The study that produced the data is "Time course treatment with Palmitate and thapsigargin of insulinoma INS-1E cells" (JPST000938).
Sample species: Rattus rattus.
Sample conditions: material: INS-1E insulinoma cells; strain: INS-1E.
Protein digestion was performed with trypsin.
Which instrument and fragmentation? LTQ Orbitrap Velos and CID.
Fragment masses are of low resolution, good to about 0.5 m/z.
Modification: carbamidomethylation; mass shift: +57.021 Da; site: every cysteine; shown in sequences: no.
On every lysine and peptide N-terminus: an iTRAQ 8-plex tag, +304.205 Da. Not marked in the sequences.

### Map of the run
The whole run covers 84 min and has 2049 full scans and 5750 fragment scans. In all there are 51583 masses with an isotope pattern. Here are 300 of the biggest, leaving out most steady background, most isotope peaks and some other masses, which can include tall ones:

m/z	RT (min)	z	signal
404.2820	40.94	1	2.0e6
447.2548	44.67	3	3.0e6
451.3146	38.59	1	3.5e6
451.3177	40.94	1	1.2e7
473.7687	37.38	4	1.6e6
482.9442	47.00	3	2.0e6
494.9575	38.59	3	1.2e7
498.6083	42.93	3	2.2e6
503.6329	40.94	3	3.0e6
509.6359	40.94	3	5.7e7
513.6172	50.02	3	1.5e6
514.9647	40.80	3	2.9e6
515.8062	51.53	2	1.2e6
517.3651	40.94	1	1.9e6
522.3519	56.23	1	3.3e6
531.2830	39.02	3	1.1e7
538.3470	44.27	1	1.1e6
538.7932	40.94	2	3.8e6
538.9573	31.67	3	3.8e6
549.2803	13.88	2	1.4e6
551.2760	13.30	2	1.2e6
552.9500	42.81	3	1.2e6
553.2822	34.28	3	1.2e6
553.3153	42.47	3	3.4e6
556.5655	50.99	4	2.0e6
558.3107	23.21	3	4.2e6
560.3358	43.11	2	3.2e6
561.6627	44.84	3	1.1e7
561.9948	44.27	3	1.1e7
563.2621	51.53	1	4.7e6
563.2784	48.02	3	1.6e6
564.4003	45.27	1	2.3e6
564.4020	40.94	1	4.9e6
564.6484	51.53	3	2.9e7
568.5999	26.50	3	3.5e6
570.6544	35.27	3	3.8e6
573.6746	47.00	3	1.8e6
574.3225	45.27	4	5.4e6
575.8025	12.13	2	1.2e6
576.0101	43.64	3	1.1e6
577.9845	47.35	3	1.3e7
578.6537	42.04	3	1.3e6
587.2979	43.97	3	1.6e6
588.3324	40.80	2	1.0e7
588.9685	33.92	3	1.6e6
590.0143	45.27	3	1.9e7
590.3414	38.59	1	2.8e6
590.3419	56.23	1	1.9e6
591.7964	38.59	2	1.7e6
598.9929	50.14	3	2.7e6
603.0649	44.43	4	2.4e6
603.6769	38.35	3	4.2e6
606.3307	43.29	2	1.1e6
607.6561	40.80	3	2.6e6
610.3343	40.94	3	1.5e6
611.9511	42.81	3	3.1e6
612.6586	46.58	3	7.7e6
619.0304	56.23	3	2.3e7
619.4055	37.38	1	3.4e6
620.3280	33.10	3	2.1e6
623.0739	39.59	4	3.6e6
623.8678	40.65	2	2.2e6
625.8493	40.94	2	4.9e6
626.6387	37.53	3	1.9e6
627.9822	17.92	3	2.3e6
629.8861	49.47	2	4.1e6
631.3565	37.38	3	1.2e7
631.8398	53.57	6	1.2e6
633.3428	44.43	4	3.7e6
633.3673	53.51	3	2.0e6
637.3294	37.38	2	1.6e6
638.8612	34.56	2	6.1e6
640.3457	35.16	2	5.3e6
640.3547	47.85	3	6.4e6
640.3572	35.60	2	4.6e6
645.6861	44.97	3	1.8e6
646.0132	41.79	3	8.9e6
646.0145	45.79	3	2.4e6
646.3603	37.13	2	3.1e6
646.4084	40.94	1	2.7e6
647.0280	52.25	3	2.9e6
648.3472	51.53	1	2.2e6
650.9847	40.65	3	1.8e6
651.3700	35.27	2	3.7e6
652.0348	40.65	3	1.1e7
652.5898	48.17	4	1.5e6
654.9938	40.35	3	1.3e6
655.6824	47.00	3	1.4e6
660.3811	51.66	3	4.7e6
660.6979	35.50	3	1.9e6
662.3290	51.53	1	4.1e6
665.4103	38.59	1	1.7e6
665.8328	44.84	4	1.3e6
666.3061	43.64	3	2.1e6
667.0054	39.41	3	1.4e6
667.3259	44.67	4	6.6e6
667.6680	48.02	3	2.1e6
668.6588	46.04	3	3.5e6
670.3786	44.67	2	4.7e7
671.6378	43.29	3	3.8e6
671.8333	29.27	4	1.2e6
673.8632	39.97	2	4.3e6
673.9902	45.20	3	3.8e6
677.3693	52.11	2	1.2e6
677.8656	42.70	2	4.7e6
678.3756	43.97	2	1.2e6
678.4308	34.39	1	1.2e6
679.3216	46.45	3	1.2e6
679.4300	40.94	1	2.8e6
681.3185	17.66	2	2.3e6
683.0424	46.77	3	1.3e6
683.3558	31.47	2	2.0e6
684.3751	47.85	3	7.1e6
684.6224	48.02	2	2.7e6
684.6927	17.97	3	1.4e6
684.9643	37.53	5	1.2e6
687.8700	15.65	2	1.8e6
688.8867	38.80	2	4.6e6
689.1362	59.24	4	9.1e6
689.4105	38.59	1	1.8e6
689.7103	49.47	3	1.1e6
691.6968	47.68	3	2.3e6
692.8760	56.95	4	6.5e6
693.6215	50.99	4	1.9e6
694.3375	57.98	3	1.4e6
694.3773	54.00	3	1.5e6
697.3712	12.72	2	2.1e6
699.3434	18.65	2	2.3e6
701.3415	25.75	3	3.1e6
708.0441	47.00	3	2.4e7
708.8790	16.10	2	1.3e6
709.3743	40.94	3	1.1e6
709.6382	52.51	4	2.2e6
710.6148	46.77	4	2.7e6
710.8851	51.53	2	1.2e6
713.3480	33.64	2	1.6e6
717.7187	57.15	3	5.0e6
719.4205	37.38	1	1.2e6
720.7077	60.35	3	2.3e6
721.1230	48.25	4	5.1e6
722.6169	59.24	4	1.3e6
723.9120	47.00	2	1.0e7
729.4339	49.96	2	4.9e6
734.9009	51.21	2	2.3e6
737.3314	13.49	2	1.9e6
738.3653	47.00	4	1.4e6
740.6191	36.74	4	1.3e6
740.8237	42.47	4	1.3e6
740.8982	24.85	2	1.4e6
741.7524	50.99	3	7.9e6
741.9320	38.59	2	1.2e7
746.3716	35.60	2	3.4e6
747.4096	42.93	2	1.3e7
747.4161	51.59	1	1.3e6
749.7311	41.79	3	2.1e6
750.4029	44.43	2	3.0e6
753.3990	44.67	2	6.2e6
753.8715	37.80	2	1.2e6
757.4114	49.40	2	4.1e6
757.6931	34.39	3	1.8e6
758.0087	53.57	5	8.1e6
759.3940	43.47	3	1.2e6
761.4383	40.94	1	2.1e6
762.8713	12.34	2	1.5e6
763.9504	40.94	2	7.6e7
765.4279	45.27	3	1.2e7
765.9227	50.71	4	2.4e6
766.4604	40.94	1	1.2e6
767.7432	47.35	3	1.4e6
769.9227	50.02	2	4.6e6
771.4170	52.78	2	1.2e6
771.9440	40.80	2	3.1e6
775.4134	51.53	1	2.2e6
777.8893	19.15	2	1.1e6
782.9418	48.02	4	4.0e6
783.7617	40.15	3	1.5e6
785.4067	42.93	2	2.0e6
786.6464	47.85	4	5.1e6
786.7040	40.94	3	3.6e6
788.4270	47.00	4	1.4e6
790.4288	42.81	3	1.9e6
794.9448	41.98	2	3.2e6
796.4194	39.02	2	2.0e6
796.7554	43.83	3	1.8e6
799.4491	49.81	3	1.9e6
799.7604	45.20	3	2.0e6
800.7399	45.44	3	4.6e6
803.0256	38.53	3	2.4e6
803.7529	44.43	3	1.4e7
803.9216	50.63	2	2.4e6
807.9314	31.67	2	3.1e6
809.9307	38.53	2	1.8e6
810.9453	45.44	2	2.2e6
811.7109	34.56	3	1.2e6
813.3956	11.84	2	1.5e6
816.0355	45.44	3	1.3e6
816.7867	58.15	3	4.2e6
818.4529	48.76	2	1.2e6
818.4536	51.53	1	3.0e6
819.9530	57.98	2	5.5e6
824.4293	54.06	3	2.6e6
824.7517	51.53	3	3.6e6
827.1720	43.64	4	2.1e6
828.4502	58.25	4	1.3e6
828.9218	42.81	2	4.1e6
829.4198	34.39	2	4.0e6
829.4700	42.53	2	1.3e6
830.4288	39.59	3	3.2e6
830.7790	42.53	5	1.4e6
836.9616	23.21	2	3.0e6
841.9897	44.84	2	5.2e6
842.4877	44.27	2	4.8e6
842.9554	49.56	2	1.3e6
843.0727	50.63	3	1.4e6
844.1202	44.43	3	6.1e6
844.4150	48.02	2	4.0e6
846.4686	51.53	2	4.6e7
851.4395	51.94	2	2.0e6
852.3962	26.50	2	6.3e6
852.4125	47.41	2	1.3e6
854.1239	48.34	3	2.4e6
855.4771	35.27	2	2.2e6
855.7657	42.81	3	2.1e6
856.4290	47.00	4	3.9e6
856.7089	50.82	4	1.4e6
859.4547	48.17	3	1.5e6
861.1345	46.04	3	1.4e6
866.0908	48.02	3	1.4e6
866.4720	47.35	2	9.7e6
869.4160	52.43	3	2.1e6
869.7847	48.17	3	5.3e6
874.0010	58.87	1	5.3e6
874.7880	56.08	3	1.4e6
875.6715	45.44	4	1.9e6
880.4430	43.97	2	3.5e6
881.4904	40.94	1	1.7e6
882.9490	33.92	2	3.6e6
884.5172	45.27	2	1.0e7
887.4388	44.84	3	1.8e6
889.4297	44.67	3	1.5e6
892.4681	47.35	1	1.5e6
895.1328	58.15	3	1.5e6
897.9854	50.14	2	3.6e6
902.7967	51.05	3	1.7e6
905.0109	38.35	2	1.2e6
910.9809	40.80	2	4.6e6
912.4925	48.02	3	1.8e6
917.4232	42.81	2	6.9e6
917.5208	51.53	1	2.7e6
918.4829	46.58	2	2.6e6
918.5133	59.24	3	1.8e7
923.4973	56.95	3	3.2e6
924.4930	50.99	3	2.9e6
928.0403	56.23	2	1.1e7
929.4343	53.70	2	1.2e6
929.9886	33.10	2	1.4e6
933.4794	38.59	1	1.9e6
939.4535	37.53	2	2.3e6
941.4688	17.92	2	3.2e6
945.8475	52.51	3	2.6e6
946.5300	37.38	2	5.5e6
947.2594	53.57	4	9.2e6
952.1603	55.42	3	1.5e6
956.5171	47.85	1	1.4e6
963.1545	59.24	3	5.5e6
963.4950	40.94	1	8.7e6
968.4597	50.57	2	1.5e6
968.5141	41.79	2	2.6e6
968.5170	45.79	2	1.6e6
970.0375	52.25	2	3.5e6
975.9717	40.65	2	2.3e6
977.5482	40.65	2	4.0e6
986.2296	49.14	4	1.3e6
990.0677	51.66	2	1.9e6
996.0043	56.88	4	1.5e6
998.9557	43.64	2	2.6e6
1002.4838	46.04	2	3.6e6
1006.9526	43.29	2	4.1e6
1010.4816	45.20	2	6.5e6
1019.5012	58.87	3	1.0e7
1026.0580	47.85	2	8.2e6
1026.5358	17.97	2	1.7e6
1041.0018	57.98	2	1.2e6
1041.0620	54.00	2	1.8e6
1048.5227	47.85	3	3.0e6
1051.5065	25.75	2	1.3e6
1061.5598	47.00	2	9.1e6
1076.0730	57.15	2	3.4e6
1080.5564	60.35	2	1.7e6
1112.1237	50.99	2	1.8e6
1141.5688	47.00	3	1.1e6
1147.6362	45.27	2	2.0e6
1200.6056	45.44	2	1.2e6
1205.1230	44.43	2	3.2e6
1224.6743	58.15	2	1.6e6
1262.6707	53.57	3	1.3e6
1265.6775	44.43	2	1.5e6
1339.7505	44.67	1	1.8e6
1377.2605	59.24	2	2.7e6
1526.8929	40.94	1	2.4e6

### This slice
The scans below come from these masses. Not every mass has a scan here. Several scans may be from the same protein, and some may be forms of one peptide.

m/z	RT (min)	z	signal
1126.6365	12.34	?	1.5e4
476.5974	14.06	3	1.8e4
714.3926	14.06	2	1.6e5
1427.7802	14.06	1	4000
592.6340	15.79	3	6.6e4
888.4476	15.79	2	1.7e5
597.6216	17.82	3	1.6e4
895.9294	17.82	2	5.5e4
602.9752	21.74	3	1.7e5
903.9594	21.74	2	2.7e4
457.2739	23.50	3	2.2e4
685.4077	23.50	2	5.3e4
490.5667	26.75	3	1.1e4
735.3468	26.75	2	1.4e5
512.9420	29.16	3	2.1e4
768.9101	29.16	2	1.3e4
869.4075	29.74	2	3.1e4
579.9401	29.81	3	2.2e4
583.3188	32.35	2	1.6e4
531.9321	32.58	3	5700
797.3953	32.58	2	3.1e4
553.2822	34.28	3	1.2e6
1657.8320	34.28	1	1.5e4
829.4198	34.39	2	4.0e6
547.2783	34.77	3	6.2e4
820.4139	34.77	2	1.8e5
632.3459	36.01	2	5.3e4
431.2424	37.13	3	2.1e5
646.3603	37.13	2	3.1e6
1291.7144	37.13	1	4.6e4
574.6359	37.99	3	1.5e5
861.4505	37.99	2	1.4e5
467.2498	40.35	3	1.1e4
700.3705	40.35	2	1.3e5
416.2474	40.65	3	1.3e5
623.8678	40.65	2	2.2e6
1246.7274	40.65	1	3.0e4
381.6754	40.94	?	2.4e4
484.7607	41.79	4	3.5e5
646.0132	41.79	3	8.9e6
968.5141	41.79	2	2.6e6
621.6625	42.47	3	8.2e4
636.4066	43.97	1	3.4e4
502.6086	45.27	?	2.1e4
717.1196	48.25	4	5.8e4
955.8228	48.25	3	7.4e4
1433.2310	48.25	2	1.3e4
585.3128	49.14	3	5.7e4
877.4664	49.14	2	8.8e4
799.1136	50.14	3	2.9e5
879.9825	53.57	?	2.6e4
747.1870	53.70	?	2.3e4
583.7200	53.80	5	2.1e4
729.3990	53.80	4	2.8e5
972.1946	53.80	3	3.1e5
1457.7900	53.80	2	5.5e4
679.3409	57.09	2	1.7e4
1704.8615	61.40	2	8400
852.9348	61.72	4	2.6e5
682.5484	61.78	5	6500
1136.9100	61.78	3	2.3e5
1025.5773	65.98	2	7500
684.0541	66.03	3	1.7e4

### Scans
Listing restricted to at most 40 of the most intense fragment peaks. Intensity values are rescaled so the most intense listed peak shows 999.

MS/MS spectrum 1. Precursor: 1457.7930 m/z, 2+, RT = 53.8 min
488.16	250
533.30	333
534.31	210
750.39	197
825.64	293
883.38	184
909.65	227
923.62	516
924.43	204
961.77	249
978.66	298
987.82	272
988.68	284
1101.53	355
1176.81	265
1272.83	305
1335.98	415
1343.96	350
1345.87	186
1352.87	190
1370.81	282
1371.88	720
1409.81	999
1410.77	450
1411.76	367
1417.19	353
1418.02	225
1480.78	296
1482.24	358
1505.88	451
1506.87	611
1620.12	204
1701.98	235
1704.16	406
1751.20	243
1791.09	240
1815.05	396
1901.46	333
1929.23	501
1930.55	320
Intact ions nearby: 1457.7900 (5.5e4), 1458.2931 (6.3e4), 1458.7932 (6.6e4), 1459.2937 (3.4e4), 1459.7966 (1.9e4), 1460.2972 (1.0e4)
Peaks accounted for:
987.82,y5
1409.81,y9
1480.78,y10 +A
533.30,b2 +EV
978.66,b6
1335.98,b9 +M[Oxidation]PL
1505.88,b11 +VA
1701.98,b13 +PV
1815.05,b14 +I
961.77,b6-NH3
1410.77,y9 iso1
Best hit: EVTDTQM[Oxidation]PLVAPVILPEM[Oxidation]YK (90%)
Source protein: Importin 9 (Ipo9, D4A857, Rattus norvegicus)

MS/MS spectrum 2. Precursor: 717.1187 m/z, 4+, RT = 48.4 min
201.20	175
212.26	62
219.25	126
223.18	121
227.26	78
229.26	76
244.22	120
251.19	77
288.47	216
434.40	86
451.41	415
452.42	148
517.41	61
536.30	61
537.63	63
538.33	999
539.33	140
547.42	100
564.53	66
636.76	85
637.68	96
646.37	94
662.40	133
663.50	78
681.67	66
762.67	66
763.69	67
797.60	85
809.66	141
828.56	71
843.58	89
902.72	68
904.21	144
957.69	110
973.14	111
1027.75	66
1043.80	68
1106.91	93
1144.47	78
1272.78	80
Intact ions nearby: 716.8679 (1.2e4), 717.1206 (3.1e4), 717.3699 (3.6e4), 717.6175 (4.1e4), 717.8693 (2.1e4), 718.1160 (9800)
Peaks accounted for:
451.41,y1 +K
538.33,y2 +S
637.68,y3 +V
809.66,y5 +DG
797.60,y12++
843.58,b4
957.69,b5 +N
1272.78,b8 +SNN
904.21,b13++
434.40,y1-NH3
902.72,y14-H2O++
1027.75,b6-NH3
539.33,y2 iso1
Best hit: M[Oxidation]YDLNSNNPNPIISYDGVSK (90%)
Source protein: Target of rapamycin complex subunit LST8 (Mlst8, Q9Z2K5, Rattus norvegicus)

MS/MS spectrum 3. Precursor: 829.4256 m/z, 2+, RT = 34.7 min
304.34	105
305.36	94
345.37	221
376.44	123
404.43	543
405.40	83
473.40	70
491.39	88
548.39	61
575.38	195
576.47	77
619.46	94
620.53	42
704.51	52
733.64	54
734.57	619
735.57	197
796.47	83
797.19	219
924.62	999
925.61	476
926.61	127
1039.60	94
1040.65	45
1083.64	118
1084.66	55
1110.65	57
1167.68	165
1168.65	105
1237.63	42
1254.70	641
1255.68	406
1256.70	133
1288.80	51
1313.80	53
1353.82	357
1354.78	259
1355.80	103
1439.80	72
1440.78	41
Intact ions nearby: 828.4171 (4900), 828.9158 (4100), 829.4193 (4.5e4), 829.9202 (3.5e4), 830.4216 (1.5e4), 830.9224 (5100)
Peaks accounted for:
345.37,y3 +GIR
575.38,y5 +TE
704.51,y6 +E
924.62,y8 +GY
1039.60,y9 +D
1110.65,y10 +A
1167.68,y11 +G
1254.70,y12 +S
404.43,b1 +V
491.39,b2 +S
548.39,b3 +G
619.46,b4 +A
734.57,b5 +D
1083.64,b8 +GYE
1313.80,b10 +TE
1237.63,y12-NH3
473.40,b2-H2O
376.44,a1
405.40,b1 iso1
576.47,y5 iso1
620.53,b4 iso1
735.57,b5 iso1
925.61,y8 iso1
1040.65,y9 iso1
1084.66,b8 iso1
1168.65,y11 iso1
1255.68,y12 iso1
Best hit: VSGADGYETEGIR (90%)
Source protein: DNA replication licensing factor MCM6 (Mcm6, A0ABK0L4H1, Rattus norvegicus)

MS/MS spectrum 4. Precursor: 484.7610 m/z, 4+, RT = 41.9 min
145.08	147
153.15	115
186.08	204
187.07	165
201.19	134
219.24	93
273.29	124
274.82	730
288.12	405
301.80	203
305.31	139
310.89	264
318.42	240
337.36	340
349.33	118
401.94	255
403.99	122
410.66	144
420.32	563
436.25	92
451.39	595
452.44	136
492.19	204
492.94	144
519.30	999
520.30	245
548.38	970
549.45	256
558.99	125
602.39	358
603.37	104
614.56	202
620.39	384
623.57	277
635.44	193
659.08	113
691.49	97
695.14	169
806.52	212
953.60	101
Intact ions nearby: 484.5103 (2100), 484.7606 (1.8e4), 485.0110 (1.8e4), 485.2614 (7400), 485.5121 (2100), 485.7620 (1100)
Peaks accounted for:
451.39,y1 +K
548.38,y2 +P
274.82,y2++
635.44,y3 +S
318.42,y3++
492.19,y6++ +YGQ
623.57,y8++ +DF
659.08,y9++ +A
420.32,b1 +D
519.30,b2 +V
620.39,b3 +T
310.89,b3++
691.49,b4 +A
806.52,b5 +D
953.60,b6 +F
558.99,b7++ +Y
695.14,b10++ +GQS
602.39,b3-H2O
452.44,y1 iso1
520.30,b2 iso1
549.45,y2 iso1
603.37,b3-H2O iso1
Best hit: DVTADFYGQSPK (99%)
Source protein: Dipeptidyl peptidase 2 (Dpp7, Q9EPB1, Rattus norvegicus)

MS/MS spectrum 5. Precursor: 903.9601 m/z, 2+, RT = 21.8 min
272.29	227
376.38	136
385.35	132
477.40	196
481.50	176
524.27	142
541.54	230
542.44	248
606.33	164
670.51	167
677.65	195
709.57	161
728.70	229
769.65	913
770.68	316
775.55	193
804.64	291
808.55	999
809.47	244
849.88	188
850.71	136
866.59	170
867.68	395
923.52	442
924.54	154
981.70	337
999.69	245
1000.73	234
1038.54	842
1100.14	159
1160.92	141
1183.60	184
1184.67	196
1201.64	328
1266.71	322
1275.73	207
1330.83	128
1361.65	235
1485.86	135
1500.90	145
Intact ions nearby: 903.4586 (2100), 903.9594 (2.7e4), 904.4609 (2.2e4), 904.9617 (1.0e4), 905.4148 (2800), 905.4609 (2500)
Peaks accounted for:
272.29,y2 +PR
541.54,y4 +LR
670.51,y5 +E
769.65,y6 +V
385.35,y6++
999.69,y8 +DD
1201.64,y10 +SD
1330.83,y11 +E
376.38,b1 +A
477.40,b2 +T
606.33,b3 +E
808.55,b5 +SD
923.52,b6 +D
1038.54,b7 +D
1266.71,b9 +VE
866.59,y7-H2O
1183.60,y10-H2O
1184.67,y10-NH3
770.68,y6 iso1
809.47,b5 iso1
924.54,b6 iso1
Best hit: ATESDDDVELRPR (99%)
Source protein: Eukaryotic translation initiation factor 2-alpha kinase 3 (Eif2ak3, Q9Z1Z1, Rattus norvegicus)

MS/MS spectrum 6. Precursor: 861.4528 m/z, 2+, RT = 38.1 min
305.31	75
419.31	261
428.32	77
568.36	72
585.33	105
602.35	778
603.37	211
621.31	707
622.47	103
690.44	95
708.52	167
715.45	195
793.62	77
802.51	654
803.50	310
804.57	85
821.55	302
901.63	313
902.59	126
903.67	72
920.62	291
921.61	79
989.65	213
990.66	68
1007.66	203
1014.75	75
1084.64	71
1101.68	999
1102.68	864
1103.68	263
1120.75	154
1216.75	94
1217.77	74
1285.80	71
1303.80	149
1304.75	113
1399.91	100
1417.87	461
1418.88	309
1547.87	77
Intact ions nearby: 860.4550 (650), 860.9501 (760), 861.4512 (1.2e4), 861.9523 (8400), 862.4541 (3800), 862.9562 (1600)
Peaks accounted for:
602.35,y5
715.45,y6 +L
802.51,y7 +S
901.63,y8 +V
1014.75,y9 +I
1101.68,y10 +S
1216.75,y11 +D
1303.80,y12 +S
419.31,b1 +N
621.31,b3 +SD
708.52,b4 +S
821.55,b5 +I
920.62,b6 +V
1007.66,b7 +S
1120.75,b8 +L
1217.77,b9 +P
1547.87,b12 +QSD
585.33,y5-NH3
1084.64,y10-NH3
1285.80,y12-H2O
690.44,b4-H2O
989.65,b7-H2O
793.62,a5
622.47,b3 iso1
803.50,y7 iso1
921.61,b6 iso1
1102.68,y10 iso1
1304.75,y12 iso1
Best hit: NSDSIVSLPQSDR (99%)
Source protein: Cytoplasmic linker associated protein 1 (Clasp1, F1LNQ9, Rattus norvegicus)

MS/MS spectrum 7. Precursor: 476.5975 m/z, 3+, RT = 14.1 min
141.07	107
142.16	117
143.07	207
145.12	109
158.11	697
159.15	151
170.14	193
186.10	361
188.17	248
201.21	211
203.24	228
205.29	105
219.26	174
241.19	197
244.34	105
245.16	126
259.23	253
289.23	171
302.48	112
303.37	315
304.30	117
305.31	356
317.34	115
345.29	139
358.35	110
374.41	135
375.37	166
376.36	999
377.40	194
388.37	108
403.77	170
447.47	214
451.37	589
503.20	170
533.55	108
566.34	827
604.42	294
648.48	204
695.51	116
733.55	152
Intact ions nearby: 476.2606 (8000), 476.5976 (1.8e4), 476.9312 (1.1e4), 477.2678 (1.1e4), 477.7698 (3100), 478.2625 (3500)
Peaks accounted for:
451.37,y1 +K
566.34,y2 +D
695.51,y3 +E
376.36,b1 +A
604.42,b3 +VE
733.55,b4 +E
358.35,b4-H2O++
447.47,a2
377.40,b1 iso1
Best hit: AVEEEDK (98%)
Source protein: Proteasome (Prosome, macropain) 26S subunit, non-ATPase, 14 (Psmd14, A0A0G2JZJ1, Rattus norvegicus)

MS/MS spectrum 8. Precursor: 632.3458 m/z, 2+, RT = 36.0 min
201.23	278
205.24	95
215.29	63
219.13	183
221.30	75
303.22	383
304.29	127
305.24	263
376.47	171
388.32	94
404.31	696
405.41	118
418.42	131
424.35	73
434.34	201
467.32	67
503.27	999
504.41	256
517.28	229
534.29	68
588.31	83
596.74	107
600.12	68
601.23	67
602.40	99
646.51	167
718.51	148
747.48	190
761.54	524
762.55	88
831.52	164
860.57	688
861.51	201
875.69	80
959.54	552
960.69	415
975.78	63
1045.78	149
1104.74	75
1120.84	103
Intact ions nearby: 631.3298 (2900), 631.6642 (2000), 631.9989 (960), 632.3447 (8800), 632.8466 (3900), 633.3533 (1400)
Peaks accounted for:
303.22,y2 +QR
503.27,y4 +AE
747.48,y6 +ED
860.57,y7 +L
404.31,b1 +V
517.28,b2 +L
646.51,b3 +E
761.54,b4 +D
376.47,a1
405.41,b1 iso1
504.41,y4 iso1
762.55,b4 iso1
861.51,y7 iso1
Best hit: VLEDAEQR (95%)
Source protein: Retinol binding protein 1, cellular (Rbp1, A6I2B2, Rattus norvegicus)

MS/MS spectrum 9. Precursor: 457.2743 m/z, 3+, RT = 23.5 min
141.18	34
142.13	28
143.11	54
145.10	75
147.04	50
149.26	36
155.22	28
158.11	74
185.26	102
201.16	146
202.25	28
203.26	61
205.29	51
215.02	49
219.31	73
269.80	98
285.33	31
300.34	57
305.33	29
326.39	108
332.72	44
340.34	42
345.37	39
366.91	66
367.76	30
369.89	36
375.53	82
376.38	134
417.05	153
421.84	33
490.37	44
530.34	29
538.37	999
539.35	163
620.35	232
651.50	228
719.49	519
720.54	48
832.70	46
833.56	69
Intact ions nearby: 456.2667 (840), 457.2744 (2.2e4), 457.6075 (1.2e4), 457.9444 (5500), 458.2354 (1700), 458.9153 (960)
Peaks accounted for:
538.37,y2 +SK
269.80,y2++
651.50,y3 +I
326.39,y3++
375.53,y4++ +V
620.35,b3 +EGE
719.49,b4 +V
417.05,b5++ +I
539.35,y2 iso1
720.54,b4 iso1
Best hit: EGEVISK (75%)
Source protein: Isoform 3 of Voltage-dependent L-type calcium channel subunit beta-2 (Cacnb2, Q8VGC3-3, Rattus norvegicus) (or a close relative), if the peptide is right

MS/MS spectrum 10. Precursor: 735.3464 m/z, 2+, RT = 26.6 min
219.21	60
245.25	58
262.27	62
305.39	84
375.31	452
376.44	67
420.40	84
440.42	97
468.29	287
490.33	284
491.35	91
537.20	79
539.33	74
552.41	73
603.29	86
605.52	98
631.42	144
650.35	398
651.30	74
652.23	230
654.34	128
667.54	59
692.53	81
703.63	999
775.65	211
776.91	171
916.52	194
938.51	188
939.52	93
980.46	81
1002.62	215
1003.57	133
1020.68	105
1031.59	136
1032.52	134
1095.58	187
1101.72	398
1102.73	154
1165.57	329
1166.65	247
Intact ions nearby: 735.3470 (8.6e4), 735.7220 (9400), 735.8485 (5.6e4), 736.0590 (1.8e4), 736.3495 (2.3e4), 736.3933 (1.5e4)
Peaks accounted for:
262.27,y2 +SR
375.31,y3 +I
490.33,y4 +D
605.52,y5 +D
692.53,y6 +S
420.40,y7++ +M[Oxidation]
1002.62,y8 +Y
468.29,b1 +Y
631.42,b2 +Y
980.46,b5 +M[Oxidation]SD
1095.58,b6 +D
245.25,y2-NH3
440.42,a1
603.29,a2
376.44,y3 iso1
491.35,y4 iso1
1003.57,y8 iso1
Best hit: YYM[Oxidation]SDDISR (99%)
Source protein: Transcriptional regulator ATRX (Atrx, A0A8I6GFB1, Rattus norvegicus)

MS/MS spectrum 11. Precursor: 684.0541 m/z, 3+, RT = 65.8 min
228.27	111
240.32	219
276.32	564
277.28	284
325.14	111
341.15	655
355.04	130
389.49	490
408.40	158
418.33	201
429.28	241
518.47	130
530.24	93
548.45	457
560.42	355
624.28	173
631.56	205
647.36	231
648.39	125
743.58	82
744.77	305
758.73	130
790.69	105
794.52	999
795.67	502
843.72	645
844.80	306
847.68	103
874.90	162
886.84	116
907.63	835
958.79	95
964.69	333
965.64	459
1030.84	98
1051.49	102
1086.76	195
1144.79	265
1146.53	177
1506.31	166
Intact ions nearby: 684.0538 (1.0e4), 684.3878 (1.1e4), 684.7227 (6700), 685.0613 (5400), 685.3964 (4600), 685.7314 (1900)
Peaks accounted for:
276.32,y2 +TR
389.49,y3 +L
518.47,y4 +E
647.36,y5 +E
794.52,y6 +F
907.63,y7 +I
964.69,y8 +G
560.42,b3 +VVG
631.56,b4 +A
744.77,b5 +L
843.72,b6 +V
958.79,b7 +D
1086.76,b8 +Q
648.39,y5 iso1
795.67,y6 iso1
844.80,b6 iso1
Best hit: VVGALVDQGIFEELTR (99%)
Source protein: TBC1 domain family member 9B (Tbc1d9b, F1LRL4, Rattus norvegicus)

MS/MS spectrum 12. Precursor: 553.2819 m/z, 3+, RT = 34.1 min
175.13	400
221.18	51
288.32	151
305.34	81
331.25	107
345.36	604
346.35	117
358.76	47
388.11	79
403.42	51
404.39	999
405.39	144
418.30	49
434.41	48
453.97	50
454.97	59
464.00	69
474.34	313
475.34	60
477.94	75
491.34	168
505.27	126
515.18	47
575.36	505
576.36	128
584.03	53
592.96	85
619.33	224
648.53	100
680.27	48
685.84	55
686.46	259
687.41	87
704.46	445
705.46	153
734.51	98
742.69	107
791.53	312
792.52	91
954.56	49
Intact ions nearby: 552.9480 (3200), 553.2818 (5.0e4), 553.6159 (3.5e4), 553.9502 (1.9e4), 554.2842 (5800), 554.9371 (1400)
Same neutral mass as scan 3, at another charge. The peaks in common include that scan's b1, b2, b5, y3, y5 and y6.
Peaks accounted for:
175.13,y1 +R
288.32,y2 +I
345.36,y3 +G
474.34,y4 +E
575.36,y5 +T
704.46,y6 +E
434.41,y7++ +Y
404.39,b1 +V
491.34,b2 +S
734.51,b5 +GAD
791.53,b6 +G
954.56,b7 +Y
477.94,b7++
592.96,b9++ +ET
685.84,b11++ +EG
742.69,b12++ +I
453.97,y8-H2O++
584.03,b9-H2O++
648.53,b10-H2O++
405.39,b1 iso1
475.34,y4 iso1
576.36,y5 iso1
705.46,y6 iso1
792.52,b6 iso1
Best hit: VSGADGYETEGIR (99%)
Source protein: DNA replication licensing factor MCM6 (Mcm6, A0ABK0L4H1, Rattus norvegicus)

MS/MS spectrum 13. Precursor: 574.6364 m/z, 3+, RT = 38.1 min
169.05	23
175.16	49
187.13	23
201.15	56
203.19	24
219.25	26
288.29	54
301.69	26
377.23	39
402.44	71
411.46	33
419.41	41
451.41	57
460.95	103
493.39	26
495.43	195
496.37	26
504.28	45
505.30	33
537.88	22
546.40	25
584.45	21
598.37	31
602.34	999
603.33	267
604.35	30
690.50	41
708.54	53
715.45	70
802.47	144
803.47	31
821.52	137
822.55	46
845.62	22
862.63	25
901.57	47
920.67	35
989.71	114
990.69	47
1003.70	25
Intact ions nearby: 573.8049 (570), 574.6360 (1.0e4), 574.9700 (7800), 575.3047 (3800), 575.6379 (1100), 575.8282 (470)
Same neutral mass as scan 6, at another charge and at about the same time. The peaks in common include that scan's b1, b5, b6, y5, y6, y7 and y8.
Peaks accounted for:
175.16,y1 +R
377.23,y3 +SD
602.34,y5 +PQ
301.69,y5++
715.45,y6 +L
802.47,y7 +S
901.57,y8 +V
451.41,y8++
419.41,b1 +N
821.52,b5
920.67,b6 +V
460.95,b6++
584.45,y5-H2O
690.50,b4-H2O
989.71,b7-H2O
495.43,b7-H2O++
603.33,y5 iso1
822.55,b5 iso1
990.69,b7-H2O iso1
Best hit: NSDSIVSLPQSDR (99%)
Source protein: Cytoplasmic linker associated protein 1 (Clasp1, F1LNQ9, Rattus norvegicus)

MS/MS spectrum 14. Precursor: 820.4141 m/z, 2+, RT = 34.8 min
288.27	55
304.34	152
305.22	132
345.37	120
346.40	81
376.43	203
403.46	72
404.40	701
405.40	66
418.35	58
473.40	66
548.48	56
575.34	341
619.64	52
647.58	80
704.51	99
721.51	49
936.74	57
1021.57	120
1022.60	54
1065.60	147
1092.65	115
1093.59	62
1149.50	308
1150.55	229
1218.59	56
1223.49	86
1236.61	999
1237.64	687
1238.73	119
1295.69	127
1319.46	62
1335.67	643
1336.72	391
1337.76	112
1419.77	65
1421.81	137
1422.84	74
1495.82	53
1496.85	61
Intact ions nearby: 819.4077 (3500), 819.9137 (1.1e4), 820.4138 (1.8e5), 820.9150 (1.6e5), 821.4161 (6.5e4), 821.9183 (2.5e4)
Relative to scan 12, the neutral mass is about 18.01 Da lighter. The peaks in common include that scan's b1, y2, y3, y5 and y6. Shifted by that mass: that scan's b7 to 936.74.
Peaks accounted for:
288.27,y2 +IR
345.37,y3 +G
575.34,y5 +TE
704.51,y6 +E
1021.57,y9 +D[Dehydrated]GY
1092.65,y10 +A
1149.50,y11 +G
1236.61,y12 +S
404.40,b1 +V
548.48,b3 +SG
619.64,b4 +A
936.74,b7 +D[Dehydrated]GY
1065.60,b8 +E
1295.69,b10 +TE
1218.59,y12-H2O
473.40,b2-H2O
376.43,a1
405.40,b1 iso1
1022.60,y9 iso1
1093.59,y10 iso1
1150.55,y11 iso1
1237.64,y12 iso1
Best hit: VSGAD[Dehydrated]GYETEGIR (85%)
Source protein: DNA replication licensing factor MCM6 (Mcm6, A0ABK0L4H1, Rattus norvegicus)

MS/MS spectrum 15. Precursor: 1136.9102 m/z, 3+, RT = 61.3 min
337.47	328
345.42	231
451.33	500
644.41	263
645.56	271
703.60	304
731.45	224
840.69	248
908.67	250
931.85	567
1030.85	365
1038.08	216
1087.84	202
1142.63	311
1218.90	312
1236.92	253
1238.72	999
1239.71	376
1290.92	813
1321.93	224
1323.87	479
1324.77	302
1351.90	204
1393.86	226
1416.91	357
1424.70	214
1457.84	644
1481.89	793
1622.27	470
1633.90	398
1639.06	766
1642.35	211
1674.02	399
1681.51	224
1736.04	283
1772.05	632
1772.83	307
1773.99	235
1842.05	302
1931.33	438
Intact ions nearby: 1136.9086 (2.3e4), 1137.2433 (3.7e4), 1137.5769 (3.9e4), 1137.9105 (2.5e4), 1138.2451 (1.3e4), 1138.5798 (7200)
Peaks accounted for:
345.42,y3 +AVR
644.41,y6 +GNQ
731.45,y7 +S
931.85,y9 +SL
1030.85,y10 +V
645.56,y12++ +CV
1457.84,y14 +PA
1674.02,y16 +DT
1142.63,y22++
1238.72,b9
1351.90,b10 +L
1639.06,b13 +EGT
1736.04,b14 +P
1239.71,b9 iso1
Best hit: M[Oxidation]GVEAVM[Oxidation]ALLEGTPDTPACVVSLSGNQAVR (90%)
Source protein: ATP-dependent 6-phosphofructokinase (Pfkm, A0A0G2KBC7, Rattus norvegicus)

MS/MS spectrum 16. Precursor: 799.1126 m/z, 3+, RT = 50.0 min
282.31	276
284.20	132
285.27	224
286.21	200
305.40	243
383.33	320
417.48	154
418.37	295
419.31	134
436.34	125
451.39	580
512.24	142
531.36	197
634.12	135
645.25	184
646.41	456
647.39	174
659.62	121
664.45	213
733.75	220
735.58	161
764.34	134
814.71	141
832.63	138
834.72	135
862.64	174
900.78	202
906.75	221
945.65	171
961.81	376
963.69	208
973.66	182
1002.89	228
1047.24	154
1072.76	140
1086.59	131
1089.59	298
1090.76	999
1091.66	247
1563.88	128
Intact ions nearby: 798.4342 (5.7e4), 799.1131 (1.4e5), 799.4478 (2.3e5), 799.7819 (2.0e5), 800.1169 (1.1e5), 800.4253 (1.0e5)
Peaks accounted for:
451.39,y1 +K
834.72,y4 +RLN
963.69,y5 +E
1563.88,y11
418.37,b1 +I
531.36,b2 +L
646.41,b3 +D
832.63,b5 +SV
1002.89,b7 +GI
659.62,b10++ +EAD
945.65,y5-H2O
647.39,b3 iso1
Best hit: ILDSVGIEADDERLNK (99%)
Source protein: Large ribosomal subunit protein P2 (Rplp2, P02401, Rattus norvegicus)

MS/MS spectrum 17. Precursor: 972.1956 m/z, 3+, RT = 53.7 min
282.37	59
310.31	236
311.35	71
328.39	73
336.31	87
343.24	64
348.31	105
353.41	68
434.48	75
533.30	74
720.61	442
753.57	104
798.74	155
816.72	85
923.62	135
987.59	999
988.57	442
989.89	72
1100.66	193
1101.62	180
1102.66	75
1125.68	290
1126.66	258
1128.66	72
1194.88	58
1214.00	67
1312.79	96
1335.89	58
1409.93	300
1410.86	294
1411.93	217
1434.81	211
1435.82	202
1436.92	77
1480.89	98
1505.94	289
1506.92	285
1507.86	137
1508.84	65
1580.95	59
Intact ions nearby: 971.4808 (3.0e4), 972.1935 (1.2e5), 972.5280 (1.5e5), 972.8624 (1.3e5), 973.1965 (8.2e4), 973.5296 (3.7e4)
The same neutral mass as scan 1, in a different charge state and at about the same time. The peaks in common include that scan's b2, b9, b11, y5, y9 and y10.
Peaks accounted for:
987.59,y5
1100.66,y6 +L
1312.79,y8 +VI
1409.93,y9 +P
1480.89,y10 +A
533.30,b2 +EV
1125.68,b7
1335.89,b9 +PL
1434.81,b10 +V
1505.94,b11 +A
753.57,b11++
988.57,y5 iso1
1126.66,b7 iso1
1410.86,y9 iso1
1435.82,b10 iso1
1506.92,b11 iso1
Best hit: EVTDTQM[Oxidation]PLVAPVILPEM[Oxidation]YK (99%)
Source protein: Importin 9 (Ipo9, D4A857, Rattus norvegicus)

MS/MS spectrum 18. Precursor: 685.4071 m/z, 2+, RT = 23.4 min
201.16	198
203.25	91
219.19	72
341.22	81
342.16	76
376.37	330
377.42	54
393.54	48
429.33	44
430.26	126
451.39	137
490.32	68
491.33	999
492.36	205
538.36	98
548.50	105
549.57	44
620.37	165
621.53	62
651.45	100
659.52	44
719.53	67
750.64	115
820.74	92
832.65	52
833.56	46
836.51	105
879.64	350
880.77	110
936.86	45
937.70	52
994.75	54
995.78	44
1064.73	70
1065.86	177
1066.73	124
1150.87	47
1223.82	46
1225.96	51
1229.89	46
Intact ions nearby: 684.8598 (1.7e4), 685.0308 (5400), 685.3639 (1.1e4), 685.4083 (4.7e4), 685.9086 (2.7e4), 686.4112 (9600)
Peaks accounted for:
451.39,y1 +K
538.36,y2 +S
651.45,y3 +I
750.64,y4 +V
879.64,y5 +E
491.33,b2 +EG
620.37,b3 +E
719.53,b4 +V
832.65,b5 +I
492.36,b2 iso1
621.53,b3 iso1
880.77,y5 iso1
Best hit: EGEVISK (98%)
Source protein: Isoform 3 of Voltage-dependent L-type calcium channel subunit beta-2 (Cacnb2, Q8VGC3-3, Rattus norvegicus) (or a close relative)

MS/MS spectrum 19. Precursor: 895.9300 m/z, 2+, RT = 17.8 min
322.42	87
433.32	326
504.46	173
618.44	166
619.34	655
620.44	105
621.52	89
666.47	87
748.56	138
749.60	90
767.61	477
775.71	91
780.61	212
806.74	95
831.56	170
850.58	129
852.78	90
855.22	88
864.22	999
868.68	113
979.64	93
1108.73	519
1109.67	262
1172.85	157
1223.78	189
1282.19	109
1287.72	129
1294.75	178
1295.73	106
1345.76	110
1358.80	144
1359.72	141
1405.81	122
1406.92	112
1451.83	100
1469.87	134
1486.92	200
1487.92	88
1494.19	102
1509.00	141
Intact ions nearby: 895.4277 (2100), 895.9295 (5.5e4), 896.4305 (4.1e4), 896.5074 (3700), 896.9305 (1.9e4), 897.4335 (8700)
Peaks accounted for:
666.47,y6
767.61,y7 +T
1172.85,y10 +EEM[Oxidation]
1287.72,y11 +D
1358.80,y12 +A
433.32,b1 +Q
504.46,b2 +A
619.34,b3 +D
748.56,b4 +E
1345.76,b9
1108.73,b7-NH3
620.44,b3 iso1
1109.67,b7-NH3 iso1
1359.72,y12 iso1
Best hit: QADEEM[Oxidation]TGYVATR (99%)
Source protein: mitogen-activated protein kinase (Mapk11, A0A0G2KB06, Rattus norvegicus)

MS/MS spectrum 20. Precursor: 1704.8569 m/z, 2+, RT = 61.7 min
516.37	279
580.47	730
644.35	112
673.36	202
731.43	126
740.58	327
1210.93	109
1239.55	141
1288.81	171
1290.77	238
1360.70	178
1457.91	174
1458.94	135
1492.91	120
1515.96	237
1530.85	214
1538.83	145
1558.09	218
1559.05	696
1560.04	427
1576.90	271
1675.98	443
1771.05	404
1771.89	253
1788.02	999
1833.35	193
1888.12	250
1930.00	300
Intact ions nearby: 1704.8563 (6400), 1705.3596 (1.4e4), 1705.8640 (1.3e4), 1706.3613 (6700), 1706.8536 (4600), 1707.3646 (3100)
The same neutral mass as scan 15, in a different charge state and at about the same time. The peaks in common include that scan's y6, y7 and y14.
Peaks accounted for:
644.35,y6
731.43,y7 +S
1360.70,y13
1457.91,y14 +P
1559.05,y15 +T
1771.05,y17 +PD
580.47,a3
1210.93,a9
1458.94,y14 iso1
1560.04,y15 iso1
1771.89,y17 iso1
Best hit: M[Oxidation]GVEAVM[Oxidation]ALLEGTPDTPACVVSLSGNQAVR (60%)
Source protein: ATP-dependent 6-phosphofructokinase (Pfkm, A0A0G2KBC7, Rattus norvegicus), if the peptide is right

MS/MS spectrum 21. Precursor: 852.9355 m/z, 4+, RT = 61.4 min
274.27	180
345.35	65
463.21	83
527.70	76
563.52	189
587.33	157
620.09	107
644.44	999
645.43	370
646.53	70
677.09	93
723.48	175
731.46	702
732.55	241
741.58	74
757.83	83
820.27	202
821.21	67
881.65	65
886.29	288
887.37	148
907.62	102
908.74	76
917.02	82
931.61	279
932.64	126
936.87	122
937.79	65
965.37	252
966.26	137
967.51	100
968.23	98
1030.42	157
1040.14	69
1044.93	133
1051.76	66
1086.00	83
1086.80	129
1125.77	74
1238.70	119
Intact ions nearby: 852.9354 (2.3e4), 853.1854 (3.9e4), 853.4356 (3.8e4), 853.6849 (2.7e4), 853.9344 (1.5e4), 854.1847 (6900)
The same neutral mass as scan 15, at another charge and at about the same time. Recurring here: that scan's b9, y3, y6, y7 and y9.
Peaks accounted for:
274.27,y2 +VR
345.35,y3 +A
587.33,y5 +NQ
644.44,y6 +G
731.46,y7 +S
931.61,y9 +SL
886.29,y17++
936.87,y18++ +T
965.37,y19++ +G
1086.00,y21++ +LE
907.62,b6
1125.77,b8 +M[Oxidation]A
563.52,b8++
1238.70,b9 +L
620.09,b9++
917.02,b15-H2O++
1051.76,b18-H2O++
645.43,y6 iso1
732.55,y7 iso1
908.74,b6 iso1
932.64,y9 iso1
Best hit: M[Oxidation]GVEAVM[Oxidation]ALLEGTPDTPACVVSLSGNQAVR (90%)
Source protein: ATP-dependent 6-phosphofructokinase (Pfkm, A0A0G2KBC7, Rattus norvegicus)

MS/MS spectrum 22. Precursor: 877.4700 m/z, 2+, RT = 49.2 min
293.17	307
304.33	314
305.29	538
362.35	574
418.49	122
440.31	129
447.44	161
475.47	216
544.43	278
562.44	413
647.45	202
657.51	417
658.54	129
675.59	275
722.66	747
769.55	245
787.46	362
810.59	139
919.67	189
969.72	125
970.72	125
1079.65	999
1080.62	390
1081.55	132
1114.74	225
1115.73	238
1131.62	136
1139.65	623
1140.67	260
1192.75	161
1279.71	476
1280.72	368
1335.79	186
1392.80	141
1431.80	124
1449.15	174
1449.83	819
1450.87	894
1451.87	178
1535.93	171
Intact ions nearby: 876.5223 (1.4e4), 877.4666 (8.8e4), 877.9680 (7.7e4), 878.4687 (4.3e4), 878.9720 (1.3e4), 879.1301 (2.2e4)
Peaks accounted for:
1079.65,y9
1192.75,y10 +I
1279.71,y11 +S
1392.80,y12 +L
362.35,b1 +G
475.47,b2 +L
562.44,b3 +S
675.59,b4 +I
1114.74,b8
722.66,b11++ +TLD
293.17,y2-H2O
544.43,b3-H2O
657.51,b4-H2O
447.44,a2
647.45,a4
658.54,b4-H2O iso1
1080.62,y9 iso1
1280.72,y11 iso1
Best hit: GLSIPRADTLDEY (99%)
Source protein: U6 snRNA-associated Sm-like protein LSm1 (Lsm1, A0ABK0LWE5, Rattus norvegicus)

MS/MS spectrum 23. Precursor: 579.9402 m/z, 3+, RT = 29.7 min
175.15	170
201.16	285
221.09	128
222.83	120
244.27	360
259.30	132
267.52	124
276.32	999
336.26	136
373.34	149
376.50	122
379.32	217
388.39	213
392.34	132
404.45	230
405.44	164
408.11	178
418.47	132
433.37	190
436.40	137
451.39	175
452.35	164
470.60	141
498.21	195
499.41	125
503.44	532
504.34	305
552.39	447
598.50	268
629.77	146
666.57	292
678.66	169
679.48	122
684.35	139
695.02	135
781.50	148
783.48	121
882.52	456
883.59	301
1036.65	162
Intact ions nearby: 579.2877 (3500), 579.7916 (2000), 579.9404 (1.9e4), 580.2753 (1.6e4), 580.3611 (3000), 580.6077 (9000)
Peaks accounted for:
175.15,y1 +R
498.21,y3 +M[Dioxidation]C
684.35,y5 +SV
404.45,b1 +V
503.44,b2 +V
666.57,b3 +Y
470.60,b6++ +GDT
Best hit: VVYGDTDSVM[Dioxidation]CR (90%)
Source protein: DNA polymerase delta catalytic subunit (Pold1, O54747, Rattus norvegicus)

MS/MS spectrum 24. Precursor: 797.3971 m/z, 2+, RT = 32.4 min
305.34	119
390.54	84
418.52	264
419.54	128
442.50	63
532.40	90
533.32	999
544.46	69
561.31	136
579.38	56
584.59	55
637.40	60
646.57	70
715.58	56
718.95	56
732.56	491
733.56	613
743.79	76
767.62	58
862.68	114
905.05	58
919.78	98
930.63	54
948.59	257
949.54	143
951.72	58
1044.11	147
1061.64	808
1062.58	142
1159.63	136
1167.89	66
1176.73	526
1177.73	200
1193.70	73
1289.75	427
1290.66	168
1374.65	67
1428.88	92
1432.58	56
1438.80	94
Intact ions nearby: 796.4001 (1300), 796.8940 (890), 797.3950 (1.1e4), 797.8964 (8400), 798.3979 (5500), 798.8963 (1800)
Peaks accounted for:
561.31,y4
732.56,y6 +GN
948.59,y8 +SE
1061.64,y9 +I
1176.73,y10 +N[Deamidated]
418.52,b1 +I
533.32,b2 +N[Deamidated]
646.57,b3 +I
733.56,b4 +S
862.68,b5 +E
919.78,b6 +G
1193.70,b8 +NC
544.46,y4-NH3
930.63,y8-H2O
1159.63,y10-NH3
390.54,a1
949.54,y8 iso1
1062.58,y9 iso1
1177.73,y10 iso1
Best hit: IN[Deamidated]ISEGNCPER (98%)
Source protein: Poly(rC) binding protein 2 (Pcbp2, A0A8I6AP00, Rattus norvegicus)

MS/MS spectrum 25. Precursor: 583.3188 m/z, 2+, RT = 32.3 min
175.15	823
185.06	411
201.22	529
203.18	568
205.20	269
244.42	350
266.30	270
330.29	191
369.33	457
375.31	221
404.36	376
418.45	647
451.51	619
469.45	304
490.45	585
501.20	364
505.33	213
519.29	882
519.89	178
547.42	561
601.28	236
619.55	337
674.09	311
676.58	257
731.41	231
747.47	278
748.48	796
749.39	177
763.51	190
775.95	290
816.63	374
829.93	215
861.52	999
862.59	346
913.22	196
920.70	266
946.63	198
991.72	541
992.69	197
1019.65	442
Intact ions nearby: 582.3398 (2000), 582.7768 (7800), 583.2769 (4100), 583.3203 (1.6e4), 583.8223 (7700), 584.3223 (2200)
Peaks accounted for:
175.15,y1 +R
490.45,y4 +SID
619.55,y5 +E
748.48,y6 +E
418.45,b1 +I
547.42,b2 +E
676.58,b3 +E
763.51,b4 +S
991.72,b6 +ID
601.28,y5-H2O
731.41,y6-NH3
519.29,a2
749.39,y6 iso1
992.69,b6 iso1
Best hit: IEESIDR (90%) or LEESLDR (5%)
These differ only by I and L, which have the same mass.
Source protein: DNA replication licensing factor MCM6 (Mcm6, A0ABK0L4H1, Rattus norvegicus) (or a close relative)

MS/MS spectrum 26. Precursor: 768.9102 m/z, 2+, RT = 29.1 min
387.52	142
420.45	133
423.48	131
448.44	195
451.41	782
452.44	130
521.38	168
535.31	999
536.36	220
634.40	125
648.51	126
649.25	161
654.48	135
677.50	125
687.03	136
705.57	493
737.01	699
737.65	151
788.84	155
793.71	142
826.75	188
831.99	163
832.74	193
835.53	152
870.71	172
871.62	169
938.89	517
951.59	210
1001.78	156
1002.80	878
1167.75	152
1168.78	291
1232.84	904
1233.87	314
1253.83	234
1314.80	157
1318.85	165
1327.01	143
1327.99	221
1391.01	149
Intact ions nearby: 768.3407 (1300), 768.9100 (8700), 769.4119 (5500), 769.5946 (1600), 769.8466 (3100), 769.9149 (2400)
Peaks accounted for:
451.41,y1 +K
832.74,y4 +M[Oxidation]YA
1002.80,y6 +GI
420.45,b1 +D
535.31,b2 +D
705.57,b4 +GI
677.50,a4
452.44,y1 iso1
536.36,b2 iso1
Best hit: DDGIM[Oxidation]YAK (90%)
Source protein: Neutral cholesterol ester hydrolase 1 (Nceh1, B2GV54, Rattus norvegicus)

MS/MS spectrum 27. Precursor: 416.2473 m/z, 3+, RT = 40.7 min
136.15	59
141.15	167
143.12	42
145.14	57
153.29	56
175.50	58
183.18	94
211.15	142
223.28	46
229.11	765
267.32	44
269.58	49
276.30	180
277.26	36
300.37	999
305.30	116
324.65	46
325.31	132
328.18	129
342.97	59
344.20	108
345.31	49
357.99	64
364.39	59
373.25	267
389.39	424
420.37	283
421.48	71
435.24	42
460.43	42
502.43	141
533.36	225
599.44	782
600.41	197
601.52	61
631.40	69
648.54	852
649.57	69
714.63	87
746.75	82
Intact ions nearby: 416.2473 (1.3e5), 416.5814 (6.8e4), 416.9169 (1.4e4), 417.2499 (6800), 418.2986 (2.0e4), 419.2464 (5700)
Peaks accounted for:
276.30,y2 +TR
389.39,y3 +I
502.43,y4 +I
599.44,y5 +P
300.37,y5++
714.63,y6 +D
357.99,y6++
420.37,b1 +D
533.36,b2 +I
648.54,b3 +D
373.25,b4++ +P
364.39,b4-H2O++
421.48,b1 iso1
600.41,y5 iso1
649.57,b3 iso1
Best hit: DIDPIITR (99%)
Source protein: BRCA1 interacting helicase 1 (Ints2, A0A096MJ28, Rattus norvegicus)

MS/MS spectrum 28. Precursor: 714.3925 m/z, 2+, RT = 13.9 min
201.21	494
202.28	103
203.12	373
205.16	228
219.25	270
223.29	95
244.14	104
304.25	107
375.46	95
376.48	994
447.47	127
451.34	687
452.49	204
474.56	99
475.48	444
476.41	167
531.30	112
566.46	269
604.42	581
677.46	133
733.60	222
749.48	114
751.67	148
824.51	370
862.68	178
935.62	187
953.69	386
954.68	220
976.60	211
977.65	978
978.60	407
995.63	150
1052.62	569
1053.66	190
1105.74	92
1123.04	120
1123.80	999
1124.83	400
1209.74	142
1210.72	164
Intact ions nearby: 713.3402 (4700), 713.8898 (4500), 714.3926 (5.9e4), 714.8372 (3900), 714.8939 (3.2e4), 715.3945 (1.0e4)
Same neutral mass as scan 7, at another charge and at about the same time. Shared peaks include that scan's b1, b3, b4, y1 and y2.
Peaks accounted for:
451.34,y1 +K
566.46,y2 +D
824.51,y4 +EE
953.69,y5 +E
1052.62,y6 +V
376.48,b1 +A
475.48,b2 +V
604.42,b3 +E
733.60,b4 +E
862.68,b5 +E
977.65,b6 +D
677.46,y3-H2O
935.62,y5-H2O
447.47,a2
452.49,y1 iso1
476.41,b2 iso1
954.68,y5 iso1
978.60,b6 iso1
1053.66,y6 iso1
Best hit: AVEEEDK (99%)
Source protein: Proteasome (Prosome, macropain) 26S subunit, non-ATPase, 14 (Psmd14, A0A0G2JZJ1, Rattus norvegicus)

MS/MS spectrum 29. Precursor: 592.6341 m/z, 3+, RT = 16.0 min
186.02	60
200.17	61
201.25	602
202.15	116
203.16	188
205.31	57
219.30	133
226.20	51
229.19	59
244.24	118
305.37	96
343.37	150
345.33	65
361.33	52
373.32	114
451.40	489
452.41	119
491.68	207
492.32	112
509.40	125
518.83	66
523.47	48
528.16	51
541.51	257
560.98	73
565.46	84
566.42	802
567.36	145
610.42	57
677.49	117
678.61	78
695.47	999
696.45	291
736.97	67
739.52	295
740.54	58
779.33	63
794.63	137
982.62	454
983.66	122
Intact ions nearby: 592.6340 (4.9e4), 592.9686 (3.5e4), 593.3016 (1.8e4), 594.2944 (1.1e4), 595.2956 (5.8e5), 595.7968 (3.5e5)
Peaks accounted for:
451.40,y1 +K
226.20,y1++
566.42,y2 +D
695.47,y3 +E
794.63,y4 +V
509.40,b2 +GM[Oxidation]
610.42,b3 +T
739.52,b4 +E
982.62,b6 +NE
491.68,b6++
541.51,b7++ +V
677.49,y3-H2O
452.41,y1 iso1
567.36,y2 iso1
696.45,y3 iso1
740.54,b4 iso1
983.66,b6 iso1
Best hit: GM[Oxidation]TENEVEDK (99%)
Source protein: Cullin 2 (Cul2, D4A0H4, Rattus norvegicus)

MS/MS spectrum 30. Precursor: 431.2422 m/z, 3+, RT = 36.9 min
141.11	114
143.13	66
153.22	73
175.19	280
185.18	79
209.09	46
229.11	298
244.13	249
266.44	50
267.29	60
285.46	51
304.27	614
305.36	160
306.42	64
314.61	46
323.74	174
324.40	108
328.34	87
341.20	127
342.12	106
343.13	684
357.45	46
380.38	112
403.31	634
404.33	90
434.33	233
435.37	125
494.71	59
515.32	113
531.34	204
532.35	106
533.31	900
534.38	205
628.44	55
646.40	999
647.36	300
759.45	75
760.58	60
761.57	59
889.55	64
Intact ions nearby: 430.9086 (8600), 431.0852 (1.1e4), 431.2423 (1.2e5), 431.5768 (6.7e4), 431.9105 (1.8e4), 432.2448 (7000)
Peaks accounted for:
175.19,y1 +R
304.27,y2 +E
403.31,y3 +V
531.34,y4 +Q
266.44,y4++
646.40,y5 +D
323.74,y5++
759.45,y6 +L
380.38,y6++
434.33,b1 +E
533.31,b2 +V
889.55,b5 +LDQ
494.71,b6++ +V
515.32,b2-H2O
404.33,y3 iso1
534.38,b2 iso1
647.36,y5 iso1
Best hit: EVLDQVER (99%)
Source protein: Proto-oncogene tyrosine-protein kinase Src (Src, Q9WUD9, Rattus norvegicus)

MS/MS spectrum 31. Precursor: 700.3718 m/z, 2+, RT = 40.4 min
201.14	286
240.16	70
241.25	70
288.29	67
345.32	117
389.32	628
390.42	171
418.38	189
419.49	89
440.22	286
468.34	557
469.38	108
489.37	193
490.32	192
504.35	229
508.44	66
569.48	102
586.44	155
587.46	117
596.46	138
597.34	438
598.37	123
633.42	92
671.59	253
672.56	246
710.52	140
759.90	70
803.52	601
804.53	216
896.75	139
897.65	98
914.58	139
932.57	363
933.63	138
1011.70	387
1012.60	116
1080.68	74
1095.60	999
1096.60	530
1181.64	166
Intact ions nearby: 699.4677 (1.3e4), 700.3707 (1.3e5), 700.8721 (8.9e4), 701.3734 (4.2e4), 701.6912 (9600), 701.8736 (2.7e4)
Peaks accounted for:
504.35,y4
633.42,y5 +E
932.57,y8 +SVL
468.34,b1 +Y
914.58,y8-H2O
440.22,a1
469.38,b1 iso1
933.63,y8 iso1
Best hit: YSVLEEAER (95%)
Source protein: RCG49299 (Pcdhb5, A6J361, Rattus norvegicus)

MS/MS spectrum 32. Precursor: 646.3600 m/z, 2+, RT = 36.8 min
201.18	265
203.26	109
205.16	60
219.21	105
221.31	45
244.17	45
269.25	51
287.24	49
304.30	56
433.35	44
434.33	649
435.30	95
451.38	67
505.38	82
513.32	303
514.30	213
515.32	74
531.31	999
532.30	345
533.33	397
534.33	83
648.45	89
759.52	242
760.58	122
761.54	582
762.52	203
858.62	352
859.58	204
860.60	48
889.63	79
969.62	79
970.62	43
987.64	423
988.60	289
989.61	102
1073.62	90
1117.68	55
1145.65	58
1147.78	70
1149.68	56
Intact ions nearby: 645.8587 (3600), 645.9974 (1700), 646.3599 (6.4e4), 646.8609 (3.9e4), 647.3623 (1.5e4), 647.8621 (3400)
The same neutral mass as scan 30, in a different charge state and at about the same time. Shared peaks include that scan's b1, b2, b5, y2, y4 and y6.
Peaks accounted for:
304.30,y2 +ER
531.31,y4 +QV
759.52,y6 +LD
858.62,y7 +V
434.33,b1 +E
533.33,b2 +V
761.54,b4 +LD
889.63,b5 +Q
1117.68,b7 +VE
287.24,y2-NH3
505.38,a2
435.30,b1 iso1
532.30,y4 iso1
534.33,b2 iso1
760.58,y6 iso1
762.52,b4 iso1
859.58,y7 iso1
Best hit: EVLDQVER (99%)
Source protein: Proto-oncogene tyrosine-protein kinase Src (Src, Q9WUD9, Rattus norvegicus)

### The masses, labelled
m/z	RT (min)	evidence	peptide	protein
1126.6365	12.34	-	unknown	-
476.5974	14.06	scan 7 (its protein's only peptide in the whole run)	AVEEEDK	Psmd14 (rests on one peptide)
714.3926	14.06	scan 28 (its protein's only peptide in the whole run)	AVEEEDK	Psmd14 (rests on one peptide)
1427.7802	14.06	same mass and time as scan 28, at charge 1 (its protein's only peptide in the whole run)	AVEEEDK	Psmd14 (rests on one peptide)
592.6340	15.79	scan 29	GM[Oxidation]TENEVEDK	Cul2
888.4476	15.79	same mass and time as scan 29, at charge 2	GM[Oxidation]TENEVEDK	Cul2
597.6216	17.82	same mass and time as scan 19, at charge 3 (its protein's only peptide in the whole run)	QADEEM[Oxidation]TGYVATR	Mapk11 (rests on one peptide)
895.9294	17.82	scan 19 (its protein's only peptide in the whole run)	QADEEM[Oxidation]TGYVATR	Mapk11 (rests on one peptide)
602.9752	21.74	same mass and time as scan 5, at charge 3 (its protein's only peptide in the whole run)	ATESDDDVELRPR	Eif2ak3 (rests on one peptide)
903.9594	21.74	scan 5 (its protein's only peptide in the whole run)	ATESDDDVELRPR	Eif2ak3 (rests on one peptide)
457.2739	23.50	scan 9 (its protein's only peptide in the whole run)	EGEVISK (uncertain)	Cacnb2 (or a close relative), if the peptide is right (rests on one peptide)
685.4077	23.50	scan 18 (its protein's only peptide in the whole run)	EGEVISK	Cacnb2 (or a close relative) (rests on one peptide)
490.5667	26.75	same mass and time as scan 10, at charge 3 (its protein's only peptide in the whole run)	YYM[Oxidation]SDDISR	Atrx (rests on one peptide)
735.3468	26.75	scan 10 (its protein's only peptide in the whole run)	YYM[Oxidation]SDDISR	Atrx (rests on one peptide)
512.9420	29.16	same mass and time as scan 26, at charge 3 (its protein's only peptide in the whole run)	DDGIM[Oxidation]YAK	Nceh1 (rests on one peptide)
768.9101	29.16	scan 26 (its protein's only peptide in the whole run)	DDGIM[Oxidation]YAK	Nceh1 (rests on one peptide)
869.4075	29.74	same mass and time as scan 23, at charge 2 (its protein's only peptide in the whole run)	VVYGDTDSVM[Dioxidation]CR	Pold1 (rests on one peptide)
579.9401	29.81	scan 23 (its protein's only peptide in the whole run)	VVYGDTDSVM[Dioxidation]CR	Pold1 (rests on one peptide)
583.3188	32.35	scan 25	IEESIDR	Mcm6 (or a close relative)
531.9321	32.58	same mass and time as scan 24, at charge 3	IN[Deamidated]ISEGNCPER	Pcbp2
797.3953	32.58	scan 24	IN[Deamidated]ISEGNCPER	Pcbp2
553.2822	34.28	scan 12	VSGADGYETEGIR	Mcm6
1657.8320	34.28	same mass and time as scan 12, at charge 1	VSGADGYETEGIR	Mcm6
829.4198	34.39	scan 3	VSGADGYETEGIR	Mcm6
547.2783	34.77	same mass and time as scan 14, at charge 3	VSGAD[Dehydrated]GYETEGIR	Mcm6
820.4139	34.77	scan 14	VSGAD[Dehydrated]GYETEGIR	Mcm6
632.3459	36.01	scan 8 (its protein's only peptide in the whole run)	VLEDAEQR	Rbp1 (rests on one peptide)
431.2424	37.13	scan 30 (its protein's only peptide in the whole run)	EVLDQVER	Src (rests on one peptide)
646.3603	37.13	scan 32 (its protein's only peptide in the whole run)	EVLDQVER	Src (rests on one peptide)
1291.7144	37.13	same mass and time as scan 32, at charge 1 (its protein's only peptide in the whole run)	EVLDQVER	Src (rests on one peptide)
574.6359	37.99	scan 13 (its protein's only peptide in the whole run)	NSDSIVSLPQSDR	Clasp1 (rests on one peptide)
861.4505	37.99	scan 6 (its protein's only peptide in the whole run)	NSDSIVSLPQSDR	Clasp1 (rests on one peptide)
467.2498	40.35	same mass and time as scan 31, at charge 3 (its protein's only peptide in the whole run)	YSVLEEAER	Pcdhb5 (rests on one peptide)
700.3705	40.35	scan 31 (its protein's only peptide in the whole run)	YSVLEEAER	Pcdhb5 (rests on one peptide)
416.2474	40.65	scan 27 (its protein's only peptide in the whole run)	DIDPIITR	Ints2 (rests on one peptide)
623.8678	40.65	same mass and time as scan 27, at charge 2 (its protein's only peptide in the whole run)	DIDPIITR	Ints2 (rests on one peptide)
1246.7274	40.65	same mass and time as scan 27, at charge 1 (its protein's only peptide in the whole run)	DIDPIITR	Ints2 (rests on one peptide)
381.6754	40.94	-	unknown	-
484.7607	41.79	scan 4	DVTADFYGQSPK	Dpp7
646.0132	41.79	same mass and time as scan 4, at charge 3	DVTADFYGQSPK	Dpp7
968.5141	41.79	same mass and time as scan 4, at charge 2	DVTADFYGQSPK	Dpp7
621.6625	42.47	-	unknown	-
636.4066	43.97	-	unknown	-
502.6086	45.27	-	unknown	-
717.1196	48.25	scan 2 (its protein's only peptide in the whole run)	M[Oxidation]YDLNSNNPNPIISYDGVSK	Mlst8 (rests on one peptide)
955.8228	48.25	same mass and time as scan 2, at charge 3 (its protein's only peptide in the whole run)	M[Oxidation]YDLNSNNPNPIISYDGVSK	Mlst8 (rests on one peptide)
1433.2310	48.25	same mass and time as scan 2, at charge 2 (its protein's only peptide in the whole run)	M[Oxidation]YDLNSNNPNPIISYDGVSK	Mlst8 (rests on one peptide)
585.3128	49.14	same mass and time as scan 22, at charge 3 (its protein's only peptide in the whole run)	GLSIPRADTLDEY	Lsm1 (rests on one peptide)
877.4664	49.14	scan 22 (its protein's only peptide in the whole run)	GLSIPRADTLDEY	Lsm1 (rests on one peptide)
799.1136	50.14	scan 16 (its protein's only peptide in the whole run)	ILDSVGIEADDERLNK	Rplp2 (rests on one peptide)
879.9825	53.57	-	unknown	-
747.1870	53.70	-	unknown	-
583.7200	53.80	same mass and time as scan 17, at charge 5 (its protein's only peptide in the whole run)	EVTDTQM[Oxidation]PLVAPVILPEM[Oxidation]YK	Ipo9 (rests on one peptide)
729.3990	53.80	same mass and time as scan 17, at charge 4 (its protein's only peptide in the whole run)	EVTDTQM[Oxidation]PLVAPVILPEM[Oxidation]YK	Ipo9 (rests on one peptide)
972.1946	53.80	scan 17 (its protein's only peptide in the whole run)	EVTDTQM[Oxidation]PLVAPVILPEM[Oxidation]YK	Ipo9 (rests on one peptide)
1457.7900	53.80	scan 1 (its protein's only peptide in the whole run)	EVTDTQM[Oxidation]PLVAPVILPEM[Oxidation]YK	Ipo9 (rests on one peptide)
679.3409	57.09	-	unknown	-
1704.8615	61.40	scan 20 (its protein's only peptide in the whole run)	M[Oxidation]GVEAVM[Oxidation]ALLEGTPDTPACVVSLSGNQAVR (uncertain)	Pfkm, if the peptide is right (rests on one peptide)
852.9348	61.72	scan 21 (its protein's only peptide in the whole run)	M[Oxidation]GVEAVM[Oxidation]ALLEGTPDTPACVVSLSGNQAVR	Pfkm (rests on one peptide)
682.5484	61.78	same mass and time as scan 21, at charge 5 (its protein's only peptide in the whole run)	M[Oxidation]GVEAVM[Oxidation]ALLEGTPDTPACVVSLSGNQAVR	Pfkm (rests on one peptide)
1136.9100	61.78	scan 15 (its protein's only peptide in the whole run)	M[Oxidation]GVEAVM[Oxidation]ALLEGTPDTPACVVSLSGNQAVR	Pfkm (rests on one peptide)
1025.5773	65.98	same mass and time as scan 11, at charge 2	VVGALVDQGIFEELTR	Tbc1d9b
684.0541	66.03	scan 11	VVGALVDQGIFEELTR	Tbc1d9b

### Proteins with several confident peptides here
- Scans 3, 12, 14 and 25: 2 peptides of DNA replication licensing factor MCM6 (Mcm6, A0ABK0L4H1, Rattus norvegicus). These scans cover residues 317-329 and 606-612 of its 868 residues. 1 of the peptides could also come from a close relative.